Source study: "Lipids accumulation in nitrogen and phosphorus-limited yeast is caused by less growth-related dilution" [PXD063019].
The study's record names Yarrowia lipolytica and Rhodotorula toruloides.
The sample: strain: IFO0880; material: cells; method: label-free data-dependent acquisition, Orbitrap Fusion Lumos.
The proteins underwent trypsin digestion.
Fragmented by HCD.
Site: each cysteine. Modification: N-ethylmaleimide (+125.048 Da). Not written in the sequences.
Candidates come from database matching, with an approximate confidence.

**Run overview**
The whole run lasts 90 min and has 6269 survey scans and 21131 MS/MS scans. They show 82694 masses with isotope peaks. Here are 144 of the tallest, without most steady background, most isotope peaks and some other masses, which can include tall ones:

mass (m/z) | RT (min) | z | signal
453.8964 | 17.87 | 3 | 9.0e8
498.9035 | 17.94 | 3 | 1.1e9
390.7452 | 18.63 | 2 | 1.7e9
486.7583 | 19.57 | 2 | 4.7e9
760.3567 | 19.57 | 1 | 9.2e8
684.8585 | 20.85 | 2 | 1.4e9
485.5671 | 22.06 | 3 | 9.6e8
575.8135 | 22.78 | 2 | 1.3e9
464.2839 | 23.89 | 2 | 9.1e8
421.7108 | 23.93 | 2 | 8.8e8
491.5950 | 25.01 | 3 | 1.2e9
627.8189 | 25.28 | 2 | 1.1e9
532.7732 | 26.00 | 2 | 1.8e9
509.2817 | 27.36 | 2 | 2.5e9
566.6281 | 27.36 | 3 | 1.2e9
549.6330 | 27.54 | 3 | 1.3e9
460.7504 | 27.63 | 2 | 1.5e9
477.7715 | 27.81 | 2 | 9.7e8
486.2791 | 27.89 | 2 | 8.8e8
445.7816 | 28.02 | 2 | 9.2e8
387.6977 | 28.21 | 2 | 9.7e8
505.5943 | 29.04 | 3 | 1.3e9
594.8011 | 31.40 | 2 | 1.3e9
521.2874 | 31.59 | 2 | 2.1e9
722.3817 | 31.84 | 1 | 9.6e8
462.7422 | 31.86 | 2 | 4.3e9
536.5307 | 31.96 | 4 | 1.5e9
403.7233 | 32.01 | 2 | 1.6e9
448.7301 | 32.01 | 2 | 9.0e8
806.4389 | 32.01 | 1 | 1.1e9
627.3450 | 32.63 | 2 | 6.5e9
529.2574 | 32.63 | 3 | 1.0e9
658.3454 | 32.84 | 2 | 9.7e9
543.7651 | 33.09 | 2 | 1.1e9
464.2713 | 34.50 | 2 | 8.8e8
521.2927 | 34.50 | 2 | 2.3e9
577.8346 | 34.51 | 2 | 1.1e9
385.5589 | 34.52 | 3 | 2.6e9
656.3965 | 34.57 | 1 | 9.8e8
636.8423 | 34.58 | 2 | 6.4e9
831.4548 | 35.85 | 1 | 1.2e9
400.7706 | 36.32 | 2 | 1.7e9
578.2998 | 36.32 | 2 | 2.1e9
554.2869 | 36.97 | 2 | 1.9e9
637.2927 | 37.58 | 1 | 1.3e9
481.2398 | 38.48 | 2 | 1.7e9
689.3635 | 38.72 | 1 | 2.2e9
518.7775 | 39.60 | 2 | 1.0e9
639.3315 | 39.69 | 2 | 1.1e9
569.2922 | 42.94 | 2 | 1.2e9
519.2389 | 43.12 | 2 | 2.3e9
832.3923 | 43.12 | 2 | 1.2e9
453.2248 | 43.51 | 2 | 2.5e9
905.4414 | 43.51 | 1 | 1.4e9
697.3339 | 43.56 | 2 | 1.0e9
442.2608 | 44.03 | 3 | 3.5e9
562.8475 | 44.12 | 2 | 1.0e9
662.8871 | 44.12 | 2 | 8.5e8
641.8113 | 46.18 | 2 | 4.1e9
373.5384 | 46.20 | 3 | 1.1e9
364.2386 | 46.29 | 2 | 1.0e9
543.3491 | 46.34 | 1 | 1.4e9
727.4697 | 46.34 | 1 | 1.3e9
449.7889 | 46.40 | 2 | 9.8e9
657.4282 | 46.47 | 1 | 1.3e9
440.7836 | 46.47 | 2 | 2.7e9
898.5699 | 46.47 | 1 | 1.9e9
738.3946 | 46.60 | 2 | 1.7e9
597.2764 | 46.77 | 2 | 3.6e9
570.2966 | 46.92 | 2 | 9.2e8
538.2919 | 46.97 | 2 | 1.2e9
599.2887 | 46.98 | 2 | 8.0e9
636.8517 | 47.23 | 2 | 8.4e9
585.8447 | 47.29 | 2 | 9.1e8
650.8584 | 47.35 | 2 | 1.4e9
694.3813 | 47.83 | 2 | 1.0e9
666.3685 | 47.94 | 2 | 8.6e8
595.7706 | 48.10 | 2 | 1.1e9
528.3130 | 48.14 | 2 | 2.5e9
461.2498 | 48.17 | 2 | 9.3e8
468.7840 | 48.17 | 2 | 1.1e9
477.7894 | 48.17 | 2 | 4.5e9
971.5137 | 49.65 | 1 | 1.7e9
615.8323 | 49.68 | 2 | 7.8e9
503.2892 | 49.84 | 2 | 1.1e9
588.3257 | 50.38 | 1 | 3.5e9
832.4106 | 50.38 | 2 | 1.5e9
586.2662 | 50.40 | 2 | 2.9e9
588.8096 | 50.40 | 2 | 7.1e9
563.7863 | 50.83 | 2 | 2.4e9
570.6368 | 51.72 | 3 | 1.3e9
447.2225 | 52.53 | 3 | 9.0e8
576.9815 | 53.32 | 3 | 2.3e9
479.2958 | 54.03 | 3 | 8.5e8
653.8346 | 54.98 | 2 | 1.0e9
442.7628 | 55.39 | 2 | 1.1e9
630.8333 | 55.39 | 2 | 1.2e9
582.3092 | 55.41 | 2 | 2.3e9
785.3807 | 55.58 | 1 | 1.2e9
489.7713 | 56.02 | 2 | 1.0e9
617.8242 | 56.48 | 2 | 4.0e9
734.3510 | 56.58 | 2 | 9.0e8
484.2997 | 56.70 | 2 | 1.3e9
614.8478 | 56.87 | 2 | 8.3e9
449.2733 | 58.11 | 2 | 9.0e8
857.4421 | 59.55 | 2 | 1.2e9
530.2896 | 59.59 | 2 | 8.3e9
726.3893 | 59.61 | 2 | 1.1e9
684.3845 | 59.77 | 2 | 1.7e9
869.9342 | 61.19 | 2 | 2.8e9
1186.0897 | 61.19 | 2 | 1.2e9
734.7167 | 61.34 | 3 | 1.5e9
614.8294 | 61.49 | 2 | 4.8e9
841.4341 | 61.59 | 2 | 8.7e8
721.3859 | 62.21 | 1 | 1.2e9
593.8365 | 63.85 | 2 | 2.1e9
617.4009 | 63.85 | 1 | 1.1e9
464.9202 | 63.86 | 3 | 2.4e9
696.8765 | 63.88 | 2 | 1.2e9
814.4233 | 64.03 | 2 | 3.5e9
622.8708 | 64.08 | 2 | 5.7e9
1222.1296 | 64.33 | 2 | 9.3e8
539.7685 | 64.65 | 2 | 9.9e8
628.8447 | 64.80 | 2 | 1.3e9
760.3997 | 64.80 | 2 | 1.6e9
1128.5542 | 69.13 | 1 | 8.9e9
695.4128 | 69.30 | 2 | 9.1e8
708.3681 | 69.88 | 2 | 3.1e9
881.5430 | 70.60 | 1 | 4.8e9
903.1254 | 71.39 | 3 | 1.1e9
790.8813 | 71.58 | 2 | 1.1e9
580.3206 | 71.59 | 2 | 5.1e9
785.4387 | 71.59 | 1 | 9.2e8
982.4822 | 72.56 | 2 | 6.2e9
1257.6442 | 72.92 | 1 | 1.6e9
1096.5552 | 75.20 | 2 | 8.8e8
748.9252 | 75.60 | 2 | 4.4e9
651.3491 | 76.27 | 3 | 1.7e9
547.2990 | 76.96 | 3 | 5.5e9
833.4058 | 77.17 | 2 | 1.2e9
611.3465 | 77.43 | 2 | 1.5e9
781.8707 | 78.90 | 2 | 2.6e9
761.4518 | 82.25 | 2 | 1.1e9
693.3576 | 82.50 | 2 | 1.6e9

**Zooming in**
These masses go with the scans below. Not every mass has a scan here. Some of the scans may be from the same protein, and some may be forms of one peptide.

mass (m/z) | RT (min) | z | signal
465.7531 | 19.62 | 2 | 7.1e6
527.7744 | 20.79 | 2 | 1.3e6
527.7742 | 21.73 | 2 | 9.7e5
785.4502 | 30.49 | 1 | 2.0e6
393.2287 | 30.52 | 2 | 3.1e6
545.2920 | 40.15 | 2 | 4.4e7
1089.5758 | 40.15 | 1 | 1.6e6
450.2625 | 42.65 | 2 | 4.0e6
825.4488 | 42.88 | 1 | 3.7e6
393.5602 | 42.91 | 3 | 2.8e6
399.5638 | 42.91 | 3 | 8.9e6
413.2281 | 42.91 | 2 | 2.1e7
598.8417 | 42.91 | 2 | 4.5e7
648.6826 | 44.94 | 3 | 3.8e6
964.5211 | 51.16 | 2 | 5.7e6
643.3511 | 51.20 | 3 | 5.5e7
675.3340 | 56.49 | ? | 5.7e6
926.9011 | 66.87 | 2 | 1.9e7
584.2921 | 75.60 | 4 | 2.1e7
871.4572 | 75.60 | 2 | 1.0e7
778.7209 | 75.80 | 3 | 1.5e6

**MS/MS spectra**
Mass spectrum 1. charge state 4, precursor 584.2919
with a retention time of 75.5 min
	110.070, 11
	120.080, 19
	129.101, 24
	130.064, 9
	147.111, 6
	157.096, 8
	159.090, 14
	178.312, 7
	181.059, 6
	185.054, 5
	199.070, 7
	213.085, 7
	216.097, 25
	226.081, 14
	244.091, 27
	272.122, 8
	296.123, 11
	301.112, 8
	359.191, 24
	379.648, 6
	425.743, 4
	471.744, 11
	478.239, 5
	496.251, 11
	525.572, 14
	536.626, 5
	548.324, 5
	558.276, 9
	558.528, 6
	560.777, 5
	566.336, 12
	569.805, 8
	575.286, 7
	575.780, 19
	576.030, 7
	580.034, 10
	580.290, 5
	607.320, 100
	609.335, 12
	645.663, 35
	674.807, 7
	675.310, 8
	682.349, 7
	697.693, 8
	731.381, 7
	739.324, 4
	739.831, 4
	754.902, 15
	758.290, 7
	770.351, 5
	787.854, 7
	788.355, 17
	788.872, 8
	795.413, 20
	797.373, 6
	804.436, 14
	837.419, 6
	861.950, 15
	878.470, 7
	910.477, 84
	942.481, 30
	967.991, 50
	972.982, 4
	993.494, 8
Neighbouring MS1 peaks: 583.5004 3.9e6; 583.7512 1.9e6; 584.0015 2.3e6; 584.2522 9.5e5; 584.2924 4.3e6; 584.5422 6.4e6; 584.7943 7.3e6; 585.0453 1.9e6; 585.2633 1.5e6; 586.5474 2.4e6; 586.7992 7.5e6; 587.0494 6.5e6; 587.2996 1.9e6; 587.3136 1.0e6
Hits:
1. NEGVDPDVVRDPVFWLHPDK: 0.99
What each peak is: 147.111 y1 | 359.191 y3 | 496.251 y4 | 609.335 y5 | 795.413 y6 | 942.481 y7 | 471.744 y7++ | 569.805 y9++ | 754.902 y12++ | 804.436 y13++ | 536.626 y13+++ | 861.950 y14++ | 910.477 y15++ | 607.320 y15+++ | 967.991 y16++ | 645.663 y16+++ | 697.693 y18+++ | 244.091 b2 | 301.112 b3 | 129.101 y1-H2O | 478.239 y4-H2O | 226.081 b2-H2O | 216.097 a2 | 580.034 prec-NH3++++ | 157.096 internal GV | 213.085 internal DP | 272.122 internal GVD | 682.349 internal PDVVRD | 110.070 imm. H | 120.080 imm. F | 159.090 imm. W | 580.290 prec-NH3++++ iso1

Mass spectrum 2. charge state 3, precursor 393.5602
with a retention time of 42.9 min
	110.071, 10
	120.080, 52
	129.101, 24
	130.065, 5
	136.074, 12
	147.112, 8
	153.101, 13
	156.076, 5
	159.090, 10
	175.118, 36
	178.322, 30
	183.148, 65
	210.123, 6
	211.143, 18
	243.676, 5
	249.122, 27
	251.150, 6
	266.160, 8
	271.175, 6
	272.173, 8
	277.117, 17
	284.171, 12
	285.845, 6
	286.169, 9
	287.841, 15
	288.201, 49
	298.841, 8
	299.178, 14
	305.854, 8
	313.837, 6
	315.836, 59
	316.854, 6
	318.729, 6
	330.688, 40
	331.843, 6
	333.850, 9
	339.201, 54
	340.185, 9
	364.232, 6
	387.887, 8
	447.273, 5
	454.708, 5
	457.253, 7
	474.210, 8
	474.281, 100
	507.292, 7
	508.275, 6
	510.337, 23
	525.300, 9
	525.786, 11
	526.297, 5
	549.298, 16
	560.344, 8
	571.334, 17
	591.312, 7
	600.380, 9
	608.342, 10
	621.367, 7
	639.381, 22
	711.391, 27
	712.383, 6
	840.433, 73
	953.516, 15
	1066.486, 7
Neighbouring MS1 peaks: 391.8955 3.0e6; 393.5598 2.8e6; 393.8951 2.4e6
Hits:
1. KPIEGT[-18.0106]PWIR: 0.90
What each peak is: 175.118 y1 | 288.201 y2 | 474.281 y3 | 571.334 y4 | 286.169 y4++ | 711.391 y6 | 840.433 y7 | 953.516 y8 | 525.786 y9++ | 525.300 b5 | 608.342 b6 | 271.175 y2-NH3 | 457.253 y3-NH3 | 507.292 b5-H2O | 508.275 b5-NH3 | 591.312 b6-NH3 | 387.887 prec-NH3+++ | 340.185 internal PIE | 159.090 imm. W

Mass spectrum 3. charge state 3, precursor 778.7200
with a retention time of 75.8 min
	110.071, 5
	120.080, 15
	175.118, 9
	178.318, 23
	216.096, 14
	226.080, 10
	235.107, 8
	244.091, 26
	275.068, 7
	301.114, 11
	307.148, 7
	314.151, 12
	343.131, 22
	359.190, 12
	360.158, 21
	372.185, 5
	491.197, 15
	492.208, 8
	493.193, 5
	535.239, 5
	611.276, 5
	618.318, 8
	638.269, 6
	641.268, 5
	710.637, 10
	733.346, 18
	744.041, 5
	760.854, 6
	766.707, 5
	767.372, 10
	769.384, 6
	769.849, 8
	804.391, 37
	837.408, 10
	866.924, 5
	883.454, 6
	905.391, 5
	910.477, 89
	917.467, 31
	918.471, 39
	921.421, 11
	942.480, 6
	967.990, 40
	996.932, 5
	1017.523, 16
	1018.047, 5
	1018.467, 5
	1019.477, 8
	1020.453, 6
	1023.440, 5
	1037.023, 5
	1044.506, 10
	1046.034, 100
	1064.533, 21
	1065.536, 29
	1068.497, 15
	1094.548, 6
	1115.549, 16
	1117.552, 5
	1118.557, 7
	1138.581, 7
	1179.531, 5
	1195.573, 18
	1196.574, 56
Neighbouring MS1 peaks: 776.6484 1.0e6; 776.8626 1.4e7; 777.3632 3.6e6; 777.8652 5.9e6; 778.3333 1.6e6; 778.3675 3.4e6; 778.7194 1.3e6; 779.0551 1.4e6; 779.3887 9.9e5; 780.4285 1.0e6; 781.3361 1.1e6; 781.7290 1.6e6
The same neutral mass as scan 1, in a different charge state and at about the same time. Recurring here: scan 1's b2, b3, y3, y7, y15++ and y16++.
Hits:
1. NEGVDPDVVRDPVFWLHPDK: 0.90
What each peak is: 359.190 y3 | 942.480 y7 | 910.477 y15++ | 967.990 y16++ | 1017.523 y17++ | 1046.034 y18++ | 244.091 b2 | 301.114 b3 | 618.318 y10-H2O++ | 226.080 b2-H2O | 1179.531 b11-NH3 | 216.096 a2 | 110.071 imm. H | 120.080 imm. F

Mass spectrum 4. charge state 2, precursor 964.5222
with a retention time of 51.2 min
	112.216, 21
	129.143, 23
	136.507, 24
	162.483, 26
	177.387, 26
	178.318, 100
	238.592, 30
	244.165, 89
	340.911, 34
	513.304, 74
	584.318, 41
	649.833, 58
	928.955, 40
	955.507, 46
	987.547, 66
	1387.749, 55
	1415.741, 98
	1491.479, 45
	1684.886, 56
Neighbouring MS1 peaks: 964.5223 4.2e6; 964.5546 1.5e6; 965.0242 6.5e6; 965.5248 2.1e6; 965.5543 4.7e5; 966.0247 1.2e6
Hits:
1. RPAPGSPPLNPTMVPTAPK: 0.60
2. anything else: 0.40
What each peak is: 244.165 y2 | 513.304 y5 | 987.547 b10 | 1415.741 b14 | 1684.886 b17 | 584.318 b12-H2O++ | 649.833 b13-H2O++ | 1387.749 a14 | 955.507 prec-H2O++

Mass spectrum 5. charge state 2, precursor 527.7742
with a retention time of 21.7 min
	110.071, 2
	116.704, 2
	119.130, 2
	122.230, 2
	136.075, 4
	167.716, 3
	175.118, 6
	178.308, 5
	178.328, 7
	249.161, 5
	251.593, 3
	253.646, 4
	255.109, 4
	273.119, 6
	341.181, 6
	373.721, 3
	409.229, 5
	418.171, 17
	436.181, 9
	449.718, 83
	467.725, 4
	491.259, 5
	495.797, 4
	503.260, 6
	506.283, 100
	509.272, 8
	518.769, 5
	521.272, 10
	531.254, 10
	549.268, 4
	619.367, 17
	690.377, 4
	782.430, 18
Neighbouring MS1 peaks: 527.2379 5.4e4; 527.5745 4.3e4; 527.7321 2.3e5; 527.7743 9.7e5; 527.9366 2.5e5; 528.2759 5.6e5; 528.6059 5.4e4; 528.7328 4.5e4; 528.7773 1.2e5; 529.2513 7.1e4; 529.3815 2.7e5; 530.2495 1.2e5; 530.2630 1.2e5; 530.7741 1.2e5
Hits:
1. GGGTYIPPHR: 0.99
What each peak is: 175.118 y1 | 409.229 y3 | 506.283 y4 | 619.367 y5 | 782.430 y6 | 273.119 b4 | 436.181 b5 | 549.268 b6 | 255.109 b4-H2O | 418.171 b5-H2O | 531.254 b6-H2O | 521.272 a6 | 518.769 prec-H2O++ | 110.071 imm. H | 136.075 imm. Y

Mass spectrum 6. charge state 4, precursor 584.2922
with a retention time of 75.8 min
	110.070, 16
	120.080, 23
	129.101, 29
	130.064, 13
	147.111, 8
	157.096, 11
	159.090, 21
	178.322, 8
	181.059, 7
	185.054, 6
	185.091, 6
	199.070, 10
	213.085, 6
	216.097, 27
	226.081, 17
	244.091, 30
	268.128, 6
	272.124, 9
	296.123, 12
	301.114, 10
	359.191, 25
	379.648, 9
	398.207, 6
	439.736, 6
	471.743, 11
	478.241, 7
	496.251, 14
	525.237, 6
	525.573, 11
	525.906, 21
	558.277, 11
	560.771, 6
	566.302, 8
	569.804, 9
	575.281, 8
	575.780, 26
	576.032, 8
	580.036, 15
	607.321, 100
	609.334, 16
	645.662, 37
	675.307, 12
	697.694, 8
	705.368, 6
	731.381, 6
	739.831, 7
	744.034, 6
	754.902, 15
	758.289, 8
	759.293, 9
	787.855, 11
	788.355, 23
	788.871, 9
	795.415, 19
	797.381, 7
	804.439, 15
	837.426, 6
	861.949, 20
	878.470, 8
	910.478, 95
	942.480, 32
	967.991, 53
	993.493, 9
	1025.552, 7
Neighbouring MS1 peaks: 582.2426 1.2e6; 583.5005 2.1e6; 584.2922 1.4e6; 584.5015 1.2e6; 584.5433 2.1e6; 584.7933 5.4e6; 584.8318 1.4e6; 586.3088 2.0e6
The same precursor as scan 1 and at about the same time. Shared peaks include scan 1's y12++, y13++, y14++, y15++, y15+++, y16++, y16+++ and y18+++.
Hits:
1. NEGVDPDVVRDPVFWLHPDK: 0.99
What each peak is: 147.111 y1 | 359.191 y3 | 496.251 y4 | 609.334 y5 | 795.415 y6 | 398.207 y6++ | 942.480 y7 | 471.743 y7++ | 569.804 y9++ | 705.368 y11++ | 754.902 y12++ | 804.439 y13++ | 861.949 y14++ | 910.478 y15++ | 607.321 y15+++ | 967.991 y16++ | 645.662 y16+++ | 697.694 y18+++ | 244.091 b2 | 301.114 b3 | 129.101 y1-H2O | 478.241 y4-H2O | 226.081 b2-H2O | 216.097 a2 | 580.036 prec-NH3++++ | 157.096 internal GV | 185.091 internal DP-CO | 213.085 internal DP | 272.124 internal GVD | 110.070 imm. H | 120.080 imm. F | 159.090 imm. W

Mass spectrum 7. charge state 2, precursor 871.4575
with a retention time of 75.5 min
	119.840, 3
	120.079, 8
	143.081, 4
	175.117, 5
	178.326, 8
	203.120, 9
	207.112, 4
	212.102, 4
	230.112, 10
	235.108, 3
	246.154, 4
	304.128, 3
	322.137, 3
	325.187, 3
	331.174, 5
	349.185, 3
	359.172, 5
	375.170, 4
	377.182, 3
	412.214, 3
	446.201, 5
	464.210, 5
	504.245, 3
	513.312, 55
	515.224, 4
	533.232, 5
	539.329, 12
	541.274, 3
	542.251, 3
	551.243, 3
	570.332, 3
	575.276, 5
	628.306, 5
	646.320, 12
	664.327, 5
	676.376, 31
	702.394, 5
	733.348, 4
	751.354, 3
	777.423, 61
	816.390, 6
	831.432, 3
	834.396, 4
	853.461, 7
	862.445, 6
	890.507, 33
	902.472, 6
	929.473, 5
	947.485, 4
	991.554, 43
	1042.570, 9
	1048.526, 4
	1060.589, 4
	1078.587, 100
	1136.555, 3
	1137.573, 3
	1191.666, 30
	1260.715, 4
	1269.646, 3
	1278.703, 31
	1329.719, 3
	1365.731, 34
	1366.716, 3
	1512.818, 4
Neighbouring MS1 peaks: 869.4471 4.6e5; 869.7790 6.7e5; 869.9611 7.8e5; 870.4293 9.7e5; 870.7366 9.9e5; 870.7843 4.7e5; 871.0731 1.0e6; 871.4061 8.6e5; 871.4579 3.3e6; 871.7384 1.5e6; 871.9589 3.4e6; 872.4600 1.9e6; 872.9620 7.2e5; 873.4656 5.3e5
Hits:
1. AASFSSLSTLTYPGLAR: 0.99
What each peak is: 175.117 y1 | 246.154 y2 | 513.312 y5 | 676.376 y6 | 777.423 y7 | 890.507 y8 | 991.554 y9 | 1078.587 y10 | 1191.666 y11 | 1278.703 y12 | 1365.731 y13 | 1512.818 y14 | 143.081 b2 | 230.112 b3 | 377.182 b4 | 464.210 b5 | 551.243 b6 | 664.327 b7 | 751.354 b8 | 212.102 b3-H2O | 359.172 b4-H2O | 446.201 b5-H2O | 533.232 b6-H2O | 646.320 b7-H2O | 733.348 b8-H2O | 834.396 b9-H2O | 947.485 b10-H2O | 1048.526 b11-H2O | 349.185 a4 | 862.445 prec-H2O++ | 207.112 internal SF-CO | 235.108 internal SF | 304.128 internal SFS-H2O | 322.137 internal SFS | 120.079 imm. F

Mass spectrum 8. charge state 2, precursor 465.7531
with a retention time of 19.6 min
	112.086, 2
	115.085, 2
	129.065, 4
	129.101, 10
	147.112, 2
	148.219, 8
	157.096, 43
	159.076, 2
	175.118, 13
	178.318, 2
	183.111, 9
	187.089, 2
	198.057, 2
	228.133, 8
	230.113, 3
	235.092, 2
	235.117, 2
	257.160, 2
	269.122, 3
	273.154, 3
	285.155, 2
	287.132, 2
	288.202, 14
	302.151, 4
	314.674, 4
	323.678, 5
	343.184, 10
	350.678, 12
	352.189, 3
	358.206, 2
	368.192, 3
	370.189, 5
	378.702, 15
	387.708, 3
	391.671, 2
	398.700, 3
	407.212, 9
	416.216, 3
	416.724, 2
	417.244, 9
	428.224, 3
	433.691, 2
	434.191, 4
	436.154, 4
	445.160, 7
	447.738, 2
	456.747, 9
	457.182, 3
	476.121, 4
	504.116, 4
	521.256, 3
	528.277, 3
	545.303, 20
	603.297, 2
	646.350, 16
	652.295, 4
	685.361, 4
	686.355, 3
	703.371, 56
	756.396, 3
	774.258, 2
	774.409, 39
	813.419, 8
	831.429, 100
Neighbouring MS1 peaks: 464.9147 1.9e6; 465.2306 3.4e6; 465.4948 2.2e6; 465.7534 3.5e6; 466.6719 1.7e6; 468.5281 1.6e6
Hits:
1. VGAGTQEIR: 0.99
What each peak is: 175.118 y1 | 288.202 y2 | 417.244 y3 | 545.303 y4 | 273.154 y4++ | 646.350 y5 | 323.678 y5++ | 703.371 y6 | 352.189 y6++ | 774.409 y7 | 387.708 y7++ | 831.429 y8 | 416.216 y8++ | 157.096 b2 | 228.133 b3 | 285.155 b4 | 528.277 y4-NH3 | 314.674 y5-H2O++ | 685.361 y6-H2O | 343.184 y6-H2O++ | 378.702 y7-H2O++ | 813.419 y8-H2O | 407.212 y8-H2O++ | 368.192 b5-H2O | 129.101 a2 | 257.160 a4 | 456.747 prec-H2O++ | 129.065 internal GA | 159.076 internal GT | 230.113 internal TQ | 269.122 internal GTQ-H2O | 287.132 internal GTQ | 112.086 imm. R-NH3

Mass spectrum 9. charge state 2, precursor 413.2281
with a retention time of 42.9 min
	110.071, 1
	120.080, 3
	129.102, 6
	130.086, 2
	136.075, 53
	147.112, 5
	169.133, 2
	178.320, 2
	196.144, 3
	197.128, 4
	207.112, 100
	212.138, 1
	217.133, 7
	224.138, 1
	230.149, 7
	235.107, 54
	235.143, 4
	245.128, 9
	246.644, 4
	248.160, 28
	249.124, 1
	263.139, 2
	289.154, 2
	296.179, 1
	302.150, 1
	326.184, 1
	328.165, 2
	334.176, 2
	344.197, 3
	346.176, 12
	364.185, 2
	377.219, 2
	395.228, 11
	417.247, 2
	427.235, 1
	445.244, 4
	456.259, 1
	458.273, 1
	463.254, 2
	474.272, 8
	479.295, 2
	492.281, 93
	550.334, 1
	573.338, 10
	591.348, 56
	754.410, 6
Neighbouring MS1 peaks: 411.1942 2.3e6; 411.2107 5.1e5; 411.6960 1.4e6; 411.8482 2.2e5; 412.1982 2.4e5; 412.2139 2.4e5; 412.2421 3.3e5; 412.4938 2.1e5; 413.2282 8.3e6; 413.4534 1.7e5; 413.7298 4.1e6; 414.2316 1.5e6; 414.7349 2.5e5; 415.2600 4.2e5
Hits:
1. AYVPFTK: 0.99
What each peak is: 147.112 y1 | 248.160 y2 | 395.228 y3 | 492.281 y4 | 246.644 y4++ | 591.348 y5 | 296.179 y5++ | 754.410 y6 | 235.107 b2 | 334.176 b3 | 129.102 y1-H2O | 130.086 y1-NH3 | 230.149 y2-H2O | 377.219 y3-H2O | 474.272 y4-H2O | 573.338 y5-H2O | 207.112 a2 | 169.133 internal VP-CO | 197.128 internal VP | 217.133 internal PF-CO | 235.143 internal YV-CO | 245.128 internal PF | 249.124 internal FT | 263.139 internal YV | 328.165 internal PFT-H2O | 344.197 internal VPF | 346.176 internal PFT | 445.244 internal VPFT | 120.080 imm. F | 136.075 imm. Y

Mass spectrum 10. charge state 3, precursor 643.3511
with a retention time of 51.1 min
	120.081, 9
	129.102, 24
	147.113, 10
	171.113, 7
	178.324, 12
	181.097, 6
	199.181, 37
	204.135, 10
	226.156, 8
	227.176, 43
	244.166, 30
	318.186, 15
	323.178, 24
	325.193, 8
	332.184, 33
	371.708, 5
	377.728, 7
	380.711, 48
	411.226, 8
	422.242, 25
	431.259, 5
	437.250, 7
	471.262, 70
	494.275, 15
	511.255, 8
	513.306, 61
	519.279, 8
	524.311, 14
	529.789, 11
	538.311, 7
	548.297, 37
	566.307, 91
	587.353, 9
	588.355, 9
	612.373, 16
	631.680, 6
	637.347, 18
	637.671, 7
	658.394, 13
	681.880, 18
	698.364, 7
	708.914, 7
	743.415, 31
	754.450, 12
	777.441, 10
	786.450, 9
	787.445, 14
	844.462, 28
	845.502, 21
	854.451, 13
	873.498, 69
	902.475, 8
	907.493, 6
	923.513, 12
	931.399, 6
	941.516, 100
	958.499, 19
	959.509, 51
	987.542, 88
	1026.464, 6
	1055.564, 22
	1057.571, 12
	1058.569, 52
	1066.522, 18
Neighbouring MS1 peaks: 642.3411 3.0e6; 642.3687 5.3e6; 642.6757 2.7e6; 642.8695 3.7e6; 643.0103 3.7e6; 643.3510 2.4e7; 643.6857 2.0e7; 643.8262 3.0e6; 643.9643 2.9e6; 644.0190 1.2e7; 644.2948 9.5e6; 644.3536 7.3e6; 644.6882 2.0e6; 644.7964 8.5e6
Hits:
1. RPAPGSPPLNPTMVPTAPK: 0.99
What each peak is: 147.113 y1 | 244.166 y2 | 513.306 y5 | 612.373 y6 | 743.415 y7 | 844.462 y8 | 941.516 y9 | 471.262 y9++ | 1055.564 y10 | 681.880 y13++ | 566.307 b6 | 332.184 b7++ | 380.711 b8++ | 873.498 b9 | 437.250 b9++ | 987.542 b10 | 494.275 b10++ | 129.102 y1-H2O | 226.156 y2-H2O | 923.513 y9-H2O | 519.279 y10-H2O++ | 548.297 b6-H2O | 323.178 b7-H2O++ | 371.708 b8-H2O++ | 538.311 a6 | 845.502 a9 | 637.347 prec-H2O+++ | 422.242 internal PPLN

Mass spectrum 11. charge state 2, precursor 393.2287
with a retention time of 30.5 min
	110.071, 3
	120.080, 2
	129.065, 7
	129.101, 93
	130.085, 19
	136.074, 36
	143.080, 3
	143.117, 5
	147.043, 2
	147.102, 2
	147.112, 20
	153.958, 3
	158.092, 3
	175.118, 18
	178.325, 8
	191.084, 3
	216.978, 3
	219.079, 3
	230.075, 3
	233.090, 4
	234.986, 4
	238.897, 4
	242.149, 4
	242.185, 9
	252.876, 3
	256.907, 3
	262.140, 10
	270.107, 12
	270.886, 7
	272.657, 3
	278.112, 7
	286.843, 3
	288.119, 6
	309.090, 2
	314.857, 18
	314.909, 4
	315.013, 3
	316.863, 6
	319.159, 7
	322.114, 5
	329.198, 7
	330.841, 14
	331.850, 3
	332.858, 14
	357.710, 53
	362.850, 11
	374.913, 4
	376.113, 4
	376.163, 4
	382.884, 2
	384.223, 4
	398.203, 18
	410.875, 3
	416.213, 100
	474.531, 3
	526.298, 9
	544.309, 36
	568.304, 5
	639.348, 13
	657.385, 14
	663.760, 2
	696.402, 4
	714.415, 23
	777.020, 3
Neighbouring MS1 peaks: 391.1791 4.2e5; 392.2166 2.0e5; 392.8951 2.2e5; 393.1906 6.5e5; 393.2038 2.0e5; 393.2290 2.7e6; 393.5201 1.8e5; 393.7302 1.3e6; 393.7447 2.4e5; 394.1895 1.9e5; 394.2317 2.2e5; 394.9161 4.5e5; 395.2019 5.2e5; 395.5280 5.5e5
Hits:
1. QIKPGDK: 0.95
What each peak is: 147.112 y1 | 262.140 y2 | 319.159 y3 | 416.213 y4 | 544.309 y5 | 272.657 y5++ | 657.385 y6 | 329.198 y6++ | 242.149 b2 | 639.348 b6 | 129.101 y1-H2O | 130.085 y1-NH3 | 398.203 y4-H2O | 526.298 y5-H2O | 384.223 prec-H2O++ | 270.107 internal PGD

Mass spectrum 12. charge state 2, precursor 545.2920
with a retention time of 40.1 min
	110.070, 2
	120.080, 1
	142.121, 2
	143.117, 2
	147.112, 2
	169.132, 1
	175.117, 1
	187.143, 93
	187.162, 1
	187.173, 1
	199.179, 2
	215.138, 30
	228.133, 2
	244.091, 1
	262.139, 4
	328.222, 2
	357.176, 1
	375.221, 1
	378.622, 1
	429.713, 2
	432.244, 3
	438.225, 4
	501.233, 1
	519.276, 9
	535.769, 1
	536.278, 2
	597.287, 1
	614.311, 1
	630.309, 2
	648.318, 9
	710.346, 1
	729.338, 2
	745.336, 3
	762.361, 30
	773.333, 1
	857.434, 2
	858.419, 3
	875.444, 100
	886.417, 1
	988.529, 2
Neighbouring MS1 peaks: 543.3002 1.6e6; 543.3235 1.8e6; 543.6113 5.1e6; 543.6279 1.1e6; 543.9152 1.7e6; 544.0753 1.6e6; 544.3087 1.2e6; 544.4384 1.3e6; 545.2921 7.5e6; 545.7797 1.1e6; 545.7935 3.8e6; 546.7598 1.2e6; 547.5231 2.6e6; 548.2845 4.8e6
Hits:
1. TILNESGIDK: 0.99
What each peak is: 147.112 y1 | 262.139 y2 | 375.221 y3 | 432.244 y4 | 519.276 y5 | 648.318 y6 | 762.361 y7 | 875.444 y8 | 438.225 y8++ | 988.529 y9 | 215.138 b2 | 328.222 b3 | 630.309 y6-H2O | 745.336 y7-NH3 | 857.434 y8-H2O | 858.419 y8-NH3 | 429.713 y8-NH3++ | 187.143 a2 | 228.133 internal LN | 244.091 internal NE | 357.176 internal LNE

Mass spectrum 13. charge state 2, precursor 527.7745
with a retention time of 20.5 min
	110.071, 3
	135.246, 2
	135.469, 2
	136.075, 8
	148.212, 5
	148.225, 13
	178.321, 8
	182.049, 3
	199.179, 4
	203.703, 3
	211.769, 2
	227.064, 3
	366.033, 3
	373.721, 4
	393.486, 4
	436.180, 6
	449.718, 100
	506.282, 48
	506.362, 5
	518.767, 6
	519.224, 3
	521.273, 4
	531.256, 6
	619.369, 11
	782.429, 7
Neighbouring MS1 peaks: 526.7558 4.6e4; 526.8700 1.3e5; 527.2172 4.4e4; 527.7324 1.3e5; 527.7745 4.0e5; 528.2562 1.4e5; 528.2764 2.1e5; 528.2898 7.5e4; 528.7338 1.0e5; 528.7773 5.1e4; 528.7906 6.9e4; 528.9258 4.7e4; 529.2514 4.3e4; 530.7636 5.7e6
The same precursor as scan 5. The peaks in common include scan 5's b5, y4, y5 and y6.
Hits:
1. GGGTYIPPHR: 0.90
What each peak is: 506.282 y4 | 619.369 y5 | 782.429 y6 | 436.180 b5 | 531.256 b6-H2O | 518.767 prec-H2O++ | 110.071 imm. H | 136.075 imm. Y

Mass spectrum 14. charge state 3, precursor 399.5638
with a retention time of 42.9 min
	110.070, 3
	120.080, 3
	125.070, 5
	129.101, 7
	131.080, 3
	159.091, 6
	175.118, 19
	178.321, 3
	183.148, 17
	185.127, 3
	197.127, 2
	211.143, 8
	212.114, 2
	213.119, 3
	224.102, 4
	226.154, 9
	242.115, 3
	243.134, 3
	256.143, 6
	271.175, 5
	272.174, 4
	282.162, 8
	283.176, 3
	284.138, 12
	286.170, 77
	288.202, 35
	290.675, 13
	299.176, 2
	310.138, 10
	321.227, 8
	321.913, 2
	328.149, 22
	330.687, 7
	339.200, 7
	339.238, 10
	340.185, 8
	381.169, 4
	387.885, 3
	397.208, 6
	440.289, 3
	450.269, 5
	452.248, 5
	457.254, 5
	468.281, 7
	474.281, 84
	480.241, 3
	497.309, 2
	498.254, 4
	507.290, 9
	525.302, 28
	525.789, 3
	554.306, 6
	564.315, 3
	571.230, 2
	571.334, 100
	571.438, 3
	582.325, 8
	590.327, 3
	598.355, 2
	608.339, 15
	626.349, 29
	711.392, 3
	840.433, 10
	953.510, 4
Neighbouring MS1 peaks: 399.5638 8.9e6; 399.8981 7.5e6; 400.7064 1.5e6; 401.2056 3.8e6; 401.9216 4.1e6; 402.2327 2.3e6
Against scan 2, this peptide measures about 18.01 Da heavier. Shared peaks include that scan's b5, y1, y2, y3, y4 and y4++. Shifted by that mass: that scan's b6 to 626.349.
Hits:
1. KPIEGTPWIR: 0.99
What each peak is: 175.118 y1 | 288.202 y2 | 474.281 y3 | 571.334 y4 | 286.170 y4++ | 226.154 b2 | 339.238 b3 | 468.281 b4 | 525.302 b5 | 626.349 b6 | 271.175 y2-NH3 | 457.254 y3-NH3 | 554.306 y4-NH3 | 711.392 y6-H2O | 840.433 y7-H2O | 953.510 y8-H2O | 525.789 y9-H2O++ | 321.227 b3-H2O | 450.269 b4-H2O | 507.290 b5-H2O | 608.339 b6-H2O | 440.289 a4 | 497.309 a5 | 598.355 a6 | 183.148 internal PI-CO | 211.143 internal PI | 243.134 internal IE | 256.143 internal PW-CO | 284.138 internal PW | 340.185 internal PIE | 397.208 internal PIEG | 498.254 internal PIEGT | 159.091 imm. W

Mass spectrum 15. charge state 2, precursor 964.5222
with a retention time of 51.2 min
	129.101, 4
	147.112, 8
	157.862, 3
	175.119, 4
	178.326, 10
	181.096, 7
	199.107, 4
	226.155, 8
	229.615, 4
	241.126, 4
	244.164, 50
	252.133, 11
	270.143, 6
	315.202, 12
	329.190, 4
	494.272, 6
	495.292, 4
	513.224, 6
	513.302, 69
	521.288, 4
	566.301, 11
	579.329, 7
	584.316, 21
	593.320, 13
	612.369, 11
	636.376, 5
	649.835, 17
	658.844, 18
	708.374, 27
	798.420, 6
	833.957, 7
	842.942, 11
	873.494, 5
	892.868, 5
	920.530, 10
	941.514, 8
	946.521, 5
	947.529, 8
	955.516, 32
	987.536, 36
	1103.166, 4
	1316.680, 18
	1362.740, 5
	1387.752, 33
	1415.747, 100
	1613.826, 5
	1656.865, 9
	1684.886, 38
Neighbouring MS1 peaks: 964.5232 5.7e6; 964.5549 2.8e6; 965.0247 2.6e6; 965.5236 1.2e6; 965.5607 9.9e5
Same neutral mass as scan 10, in a different charge state and at about the same time. Shared peaks include scan 10's b9, b10, b10++, y1, y2, y5, y6 and y9.
Hits:
1. RPAPGSPPLNPTMVPTAPK: 0.99
What each peak is: 147.112 y1 | 244.164 y2 | 315.202 y3 | 513.302 y5 | 612.369 y6 | 941.514 y9 | 1362.740 y13 | 566.301 b6 | 873.494 b9 | 987.536 b10 | 494.272 b10++ | 593.320 b12++ | 1316.680 b13 | 658.844 b13++ | 1415.747 b14 | 708.374 b14++ | 1613.826 b16 | 1684.886 b17 | 842.942 b17++ | 129.101 y1-H2O | 226.155 y2-H2O | 495.292 y5-H2O | 1656.865 y17-H2O | 584.316 b12-H2O++ | 649.835 b13-H2O++ | 798.420 b16-H2O++ | 1387.752 a14 | 955.516 prec-H2O++ | 181.096 internal PT-H2O | 199.107 internal PT | 252.133 internal PTA-H2O | 270.143 internal PTA

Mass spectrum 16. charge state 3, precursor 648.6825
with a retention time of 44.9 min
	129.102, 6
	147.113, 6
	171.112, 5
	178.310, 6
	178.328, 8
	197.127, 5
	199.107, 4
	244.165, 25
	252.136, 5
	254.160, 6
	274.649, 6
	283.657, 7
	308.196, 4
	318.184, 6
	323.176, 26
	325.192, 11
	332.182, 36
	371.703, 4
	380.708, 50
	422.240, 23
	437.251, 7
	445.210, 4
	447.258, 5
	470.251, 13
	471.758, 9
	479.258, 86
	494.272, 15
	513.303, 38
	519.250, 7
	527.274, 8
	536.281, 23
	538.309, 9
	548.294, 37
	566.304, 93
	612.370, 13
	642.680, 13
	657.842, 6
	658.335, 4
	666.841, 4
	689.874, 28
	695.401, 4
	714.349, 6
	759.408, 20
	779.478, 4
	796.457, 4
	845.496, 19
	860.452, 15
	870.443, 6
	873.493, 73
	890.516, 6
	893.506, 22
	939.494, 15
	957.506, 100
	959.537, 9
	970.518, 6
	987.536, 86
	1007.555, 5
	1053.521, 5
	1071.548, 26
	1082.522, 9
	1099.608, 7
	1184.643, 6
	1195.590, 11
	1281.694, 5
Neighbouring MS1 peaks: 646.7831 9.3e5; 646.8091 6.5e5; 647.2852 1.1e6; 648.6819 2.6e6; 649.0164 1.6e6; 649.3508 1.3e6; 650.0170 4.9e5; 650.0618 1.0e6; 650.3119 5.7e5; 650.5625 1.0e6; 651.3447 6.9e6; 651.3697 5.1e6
Against scan 10, the neutral mass is about 15.99 Da heavier. Recurring here: that scan's b9, b9++, b10, b10++, y1, y2, y5 and y6. Moved by the same mass, divided by the ion's charge: that scan's y7 to 759.408, y8 to 860.452, y9 to 957.506, y9++ to 479.258, y10 to 1071.548.
Hits:
1. RPAPGSPPLNPTM[+15.9949]VPTAPK: 0.99
What each peak is: 147.113 y1 | 244.165 y2 | 513.303 y5 | 612.370 y6 | 759.408 y7 | 860.452 y8 | 957.506 y9 | 479.258 y9++ | 1071.548 y10 | 536.281 y10++ | 1184.643 y11 | 1281.694 y12 | 689.874 y13++ | 254.160 b2 | 566.304 b6 | 283.657 b6++ | 332.182 b7++ | 380.708 b8++ | 873.493 b9 | 437.251 b9++ | 987.536 b10 | 494.272 b10++ | 666.841 b13++ | 129.102 y1-H2O | 796.457 y8-CH4SO | 893.506 y9-CH4SO | 939.494 y9-H2O | 447.258 y9-CH4SO++ | 470.251 y9-H2O++ | 1007.555 y10-CH4SO | 527.274 y10-H2O++ | 548.294 b6-H2O | 274.649 b6-H2O++ | 323.176 b7-H2O++ | 371.703 b8-H2O++ | 970.518 b10-NH3 | 657.842 b13-H2O++ | 538.309 a6 | 845.496 a9 | 959.537 a10 | 642.680 prec-H2O+++ | 171.112 internal PT-CO | 197.127 internal VP | 199.107 internal PT | 308.196 internal PPL | 422.240 internal PPLN | 445.210 internal PTM[+15.9949]V

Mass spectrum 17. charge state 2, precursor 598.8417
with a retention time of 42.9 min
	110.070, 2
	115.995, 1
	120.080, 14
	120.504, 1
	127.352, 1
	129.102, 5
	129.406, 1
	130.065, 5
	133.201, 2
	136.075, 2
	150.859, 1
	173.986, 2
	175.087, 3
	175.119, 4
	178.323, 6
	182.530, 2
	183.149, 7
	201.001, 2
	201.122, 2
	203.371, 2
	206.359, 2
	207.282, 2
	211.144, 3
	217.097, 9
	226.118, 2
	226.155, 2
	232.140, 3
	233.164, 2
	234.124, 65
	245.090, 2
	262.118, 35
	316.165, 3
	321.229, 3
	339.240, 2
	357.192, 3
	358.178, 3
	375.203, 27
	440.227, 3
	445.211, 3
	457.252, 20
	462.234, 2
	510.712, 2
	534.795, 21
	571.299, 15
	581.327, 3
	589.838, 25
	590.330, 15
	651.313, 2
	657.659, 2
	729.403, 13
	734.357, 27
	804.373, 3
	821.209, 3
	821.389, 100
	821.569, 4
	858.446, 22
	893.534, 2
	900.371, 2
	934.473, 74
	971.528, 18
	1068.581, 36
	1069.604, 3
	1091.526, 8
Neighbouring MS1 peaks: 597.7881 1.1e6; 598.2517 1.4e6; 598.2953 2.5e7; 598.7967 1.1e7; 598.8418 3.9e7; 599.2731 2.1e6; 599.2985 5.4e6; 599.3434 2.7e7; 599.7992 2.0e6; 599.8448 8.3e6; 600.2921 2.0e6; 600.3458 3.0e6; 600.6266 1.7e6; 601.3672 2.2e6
Same neutral mass as scan 14, at another charge and at about the same time. Recurring here: that scan's b2, b3 and y1.
Hits:
1. KPIEGTPWIR: 0.99
What each peak is: 175.119 y1 | 729.403 y6 | 858.446 y7 | 971.528 y8 | 1068.581 y9 | 534.795 y9++ | 226.155 b2 | 339.240 b3 | 457.252 y3-NH3 | 321.229 b3-H2O | 589.838 prec-H2O++ | 590.330 prec-NH3++
Another precursor seems to contribute: NFISYNPQGR (2+), giving 232.140 y2 | 262.118 b2 | 375.203 b3 | 462.234 b4 | 734.357 y6 | 821.389 y7 | 934.473 y8

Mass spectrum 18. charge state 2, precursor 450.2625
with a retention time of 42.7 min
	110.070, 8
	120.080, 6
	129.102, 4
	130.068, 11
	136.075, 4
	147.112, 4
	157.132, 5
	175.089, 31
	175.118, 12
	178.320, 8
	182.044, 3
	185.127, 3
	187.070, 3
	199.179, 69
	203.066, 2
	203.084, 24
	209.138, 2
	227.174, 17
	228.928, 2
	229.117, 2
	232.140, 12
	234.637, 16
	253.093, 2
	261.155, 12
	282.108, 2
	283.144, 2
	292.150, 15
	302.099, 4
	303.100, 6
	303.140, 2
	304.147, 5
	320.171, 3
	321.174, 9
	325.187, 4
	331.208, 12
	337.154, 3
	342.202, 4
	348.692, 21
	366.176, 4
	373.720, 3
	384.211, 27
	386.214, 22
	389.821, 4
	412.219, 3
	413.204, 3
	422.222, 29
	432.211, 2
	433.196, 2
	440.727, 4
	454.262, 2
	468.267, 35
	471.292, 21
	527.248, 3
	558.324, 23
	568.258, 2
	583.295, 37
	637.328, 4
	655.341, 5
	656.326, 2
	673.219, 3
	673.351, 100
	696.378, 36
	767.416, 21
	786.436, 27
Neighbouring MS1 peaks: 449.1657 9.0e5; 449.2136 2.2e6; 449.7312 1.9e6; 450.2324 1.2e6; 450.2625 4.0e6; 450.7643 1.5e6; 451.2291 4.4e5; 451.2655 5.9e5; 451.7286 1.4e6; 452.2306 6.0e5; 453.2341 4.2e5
Hits:
1. LLDSPLNK: 0.99
What each peak is: 147.112 y1 | 261.155 y2 | 471.292 y4 | 558.324 y5 | 673.351 y6 | 786.436 y7 | 227.174 b2 | 342.202 b3 | 129.102 y1-H2O | 454.262 y4-NH3 | 655.341 y6-H2O | 656.326 y6-NH3 | 199.179 a2 | 325.187 internal PLN | 412.219 internal SPLN | 413.204 internal LDSP

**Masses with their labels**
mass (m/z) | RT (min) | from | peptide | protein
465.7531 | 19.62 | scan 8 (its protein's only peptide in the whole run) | VGAGTQEIR | Isovaleryl-CoA dehydrogenase (A0A511KIX6) (rests on one peptide)
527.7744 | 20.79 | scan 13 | GGGTYIPPHR | BY PROTMAP: gi|647398784|emb|CDR43018.1| RHTO0S07e06656g1_1 [Rhodosporidium toruloides] (A0A0K3CHK0)
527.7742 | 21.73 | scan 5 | GGGTYIPPHR | BY PROTMAP: gi|647398784|emb|CDR43018.1| RHTO0S07e06656g1_1 [Rhodosporidium toruloides] (A0A0K3CHK0)
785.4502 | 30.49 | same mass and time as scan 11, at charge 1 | QIKPGDK | a variant or close relative of FGENESH: predicted gene_9.27 protein (A0A0K3CK73)
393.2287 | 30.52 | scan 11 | QIKPGDK | a variant or close relative of FGENESH: predicted gene_9.27 protein (A0A0K3CK73)
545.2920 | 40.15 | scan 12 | TILNESGIDK | BY PROTMAP: gi|647398784|emb|CDR43018.1| RHTO0S07e06656g1_1 [Rhodosporidium toruloides] (A0A0K3CHK0)
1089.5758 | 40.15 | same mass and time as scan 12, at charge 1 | TILNESGIDK | BY PROTMAP: gi|647398784|emb|CDR43018.1| RHTO0S07e06656g1_1 [Rhodosporidium toruloides] (A0A0K3CHK0)
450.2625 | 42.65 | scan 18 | LLDSPLNK | RHTO0S08e00540g1_1 (A0A061B1K1)
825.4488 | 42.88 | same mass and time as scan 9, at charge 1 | AYVPFTK | Very long-chain fatty acid transport protein (A0A0K3CLN1)
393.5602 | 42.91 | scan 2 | KPIEGT[-18.0106]PWIR | FGENESH: predicted gene_9.27 protein (A0A0K3CK73)
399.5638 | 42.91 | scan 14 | KPIEGTPWIR | FGENESH: predicted gene_9.27 protein (A0A0K3CK73)
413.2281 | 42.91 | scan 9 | AYVPFTK | Very long-chain fatty acid transport protein (A0A0K3CLN1)
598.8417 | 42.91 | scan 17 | KPIEGTPWIR | FGENESH: predicted gene_9.27 protein (A0A0K3CK73)
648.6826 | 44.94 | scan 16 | RPAPGSPPLNPTM[+15.9949]VPTAPK | RHTO0S08e00540g1_1 (A0A061B1K1)
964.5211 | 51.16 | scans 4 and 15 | RPAPGSPPLNPTMVPTAPK | RHTO0S08e00540g1_1 (A0A061B1K1)
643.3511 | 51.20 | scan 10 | RPAPGSPPLNPTMVPTAPK | RHTO0S08e00540g1_1 (A0A061B1K1)
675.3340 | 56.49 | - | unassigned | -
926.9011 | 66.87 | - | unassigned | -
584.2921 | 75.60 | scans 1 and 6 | NEGVDPDVVRDPVFWLHPDK | Very long-chain fatty acid transport protein (A0A0K3CLN1)
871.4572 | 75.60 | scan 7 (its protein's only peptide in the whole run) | AASFSSLSTLTYPGLAR | AAA+ ATPase domain-containing protein (A0A511KEN7) (rests on one peptide)
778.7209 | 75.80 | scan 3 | NEGVDPDVVRDPVFWLHPDK | Very long-chain fatty acid transport protein (A0A0K3CLN1)

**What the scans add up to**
- Scans 1, 3, 6 and 9: 2 peptides of Very long-chain fatty acid transport protein (FGENESH: predicted gene_11.200, A0A0K3CLN1). These scans cover residues 612-631 and 633-639 of its 652 residues.
- Scans 2, 11, 14 and 17: 2 peptides of FGENESH: predicted gene_9.27 protein (FGENESH: predicted gene_9.27, A0A0K3CK73) or of its close relatives.
- Scans 5, 12 and 13: 2 peptides of BY PROTMAP: gi|647398784|emb|CDR43018.1| RHTO0S07e06656g1_1 [Rhodosporidium toruloides] (FGENESH: predicted gene_7.206, A0A0K3CHK0). These scans cover residues 106-115 and 300-309 of its 864 residues.
- Scans 10, 15, 16 and 18: 2 peptides of RHTO0S08e00540g1_1 (RHTO0S_08e00540g, A0A061B1K1). These scans cover residues 50-68 and 145-152 of its 298 residues. Scan 4 may belong here too.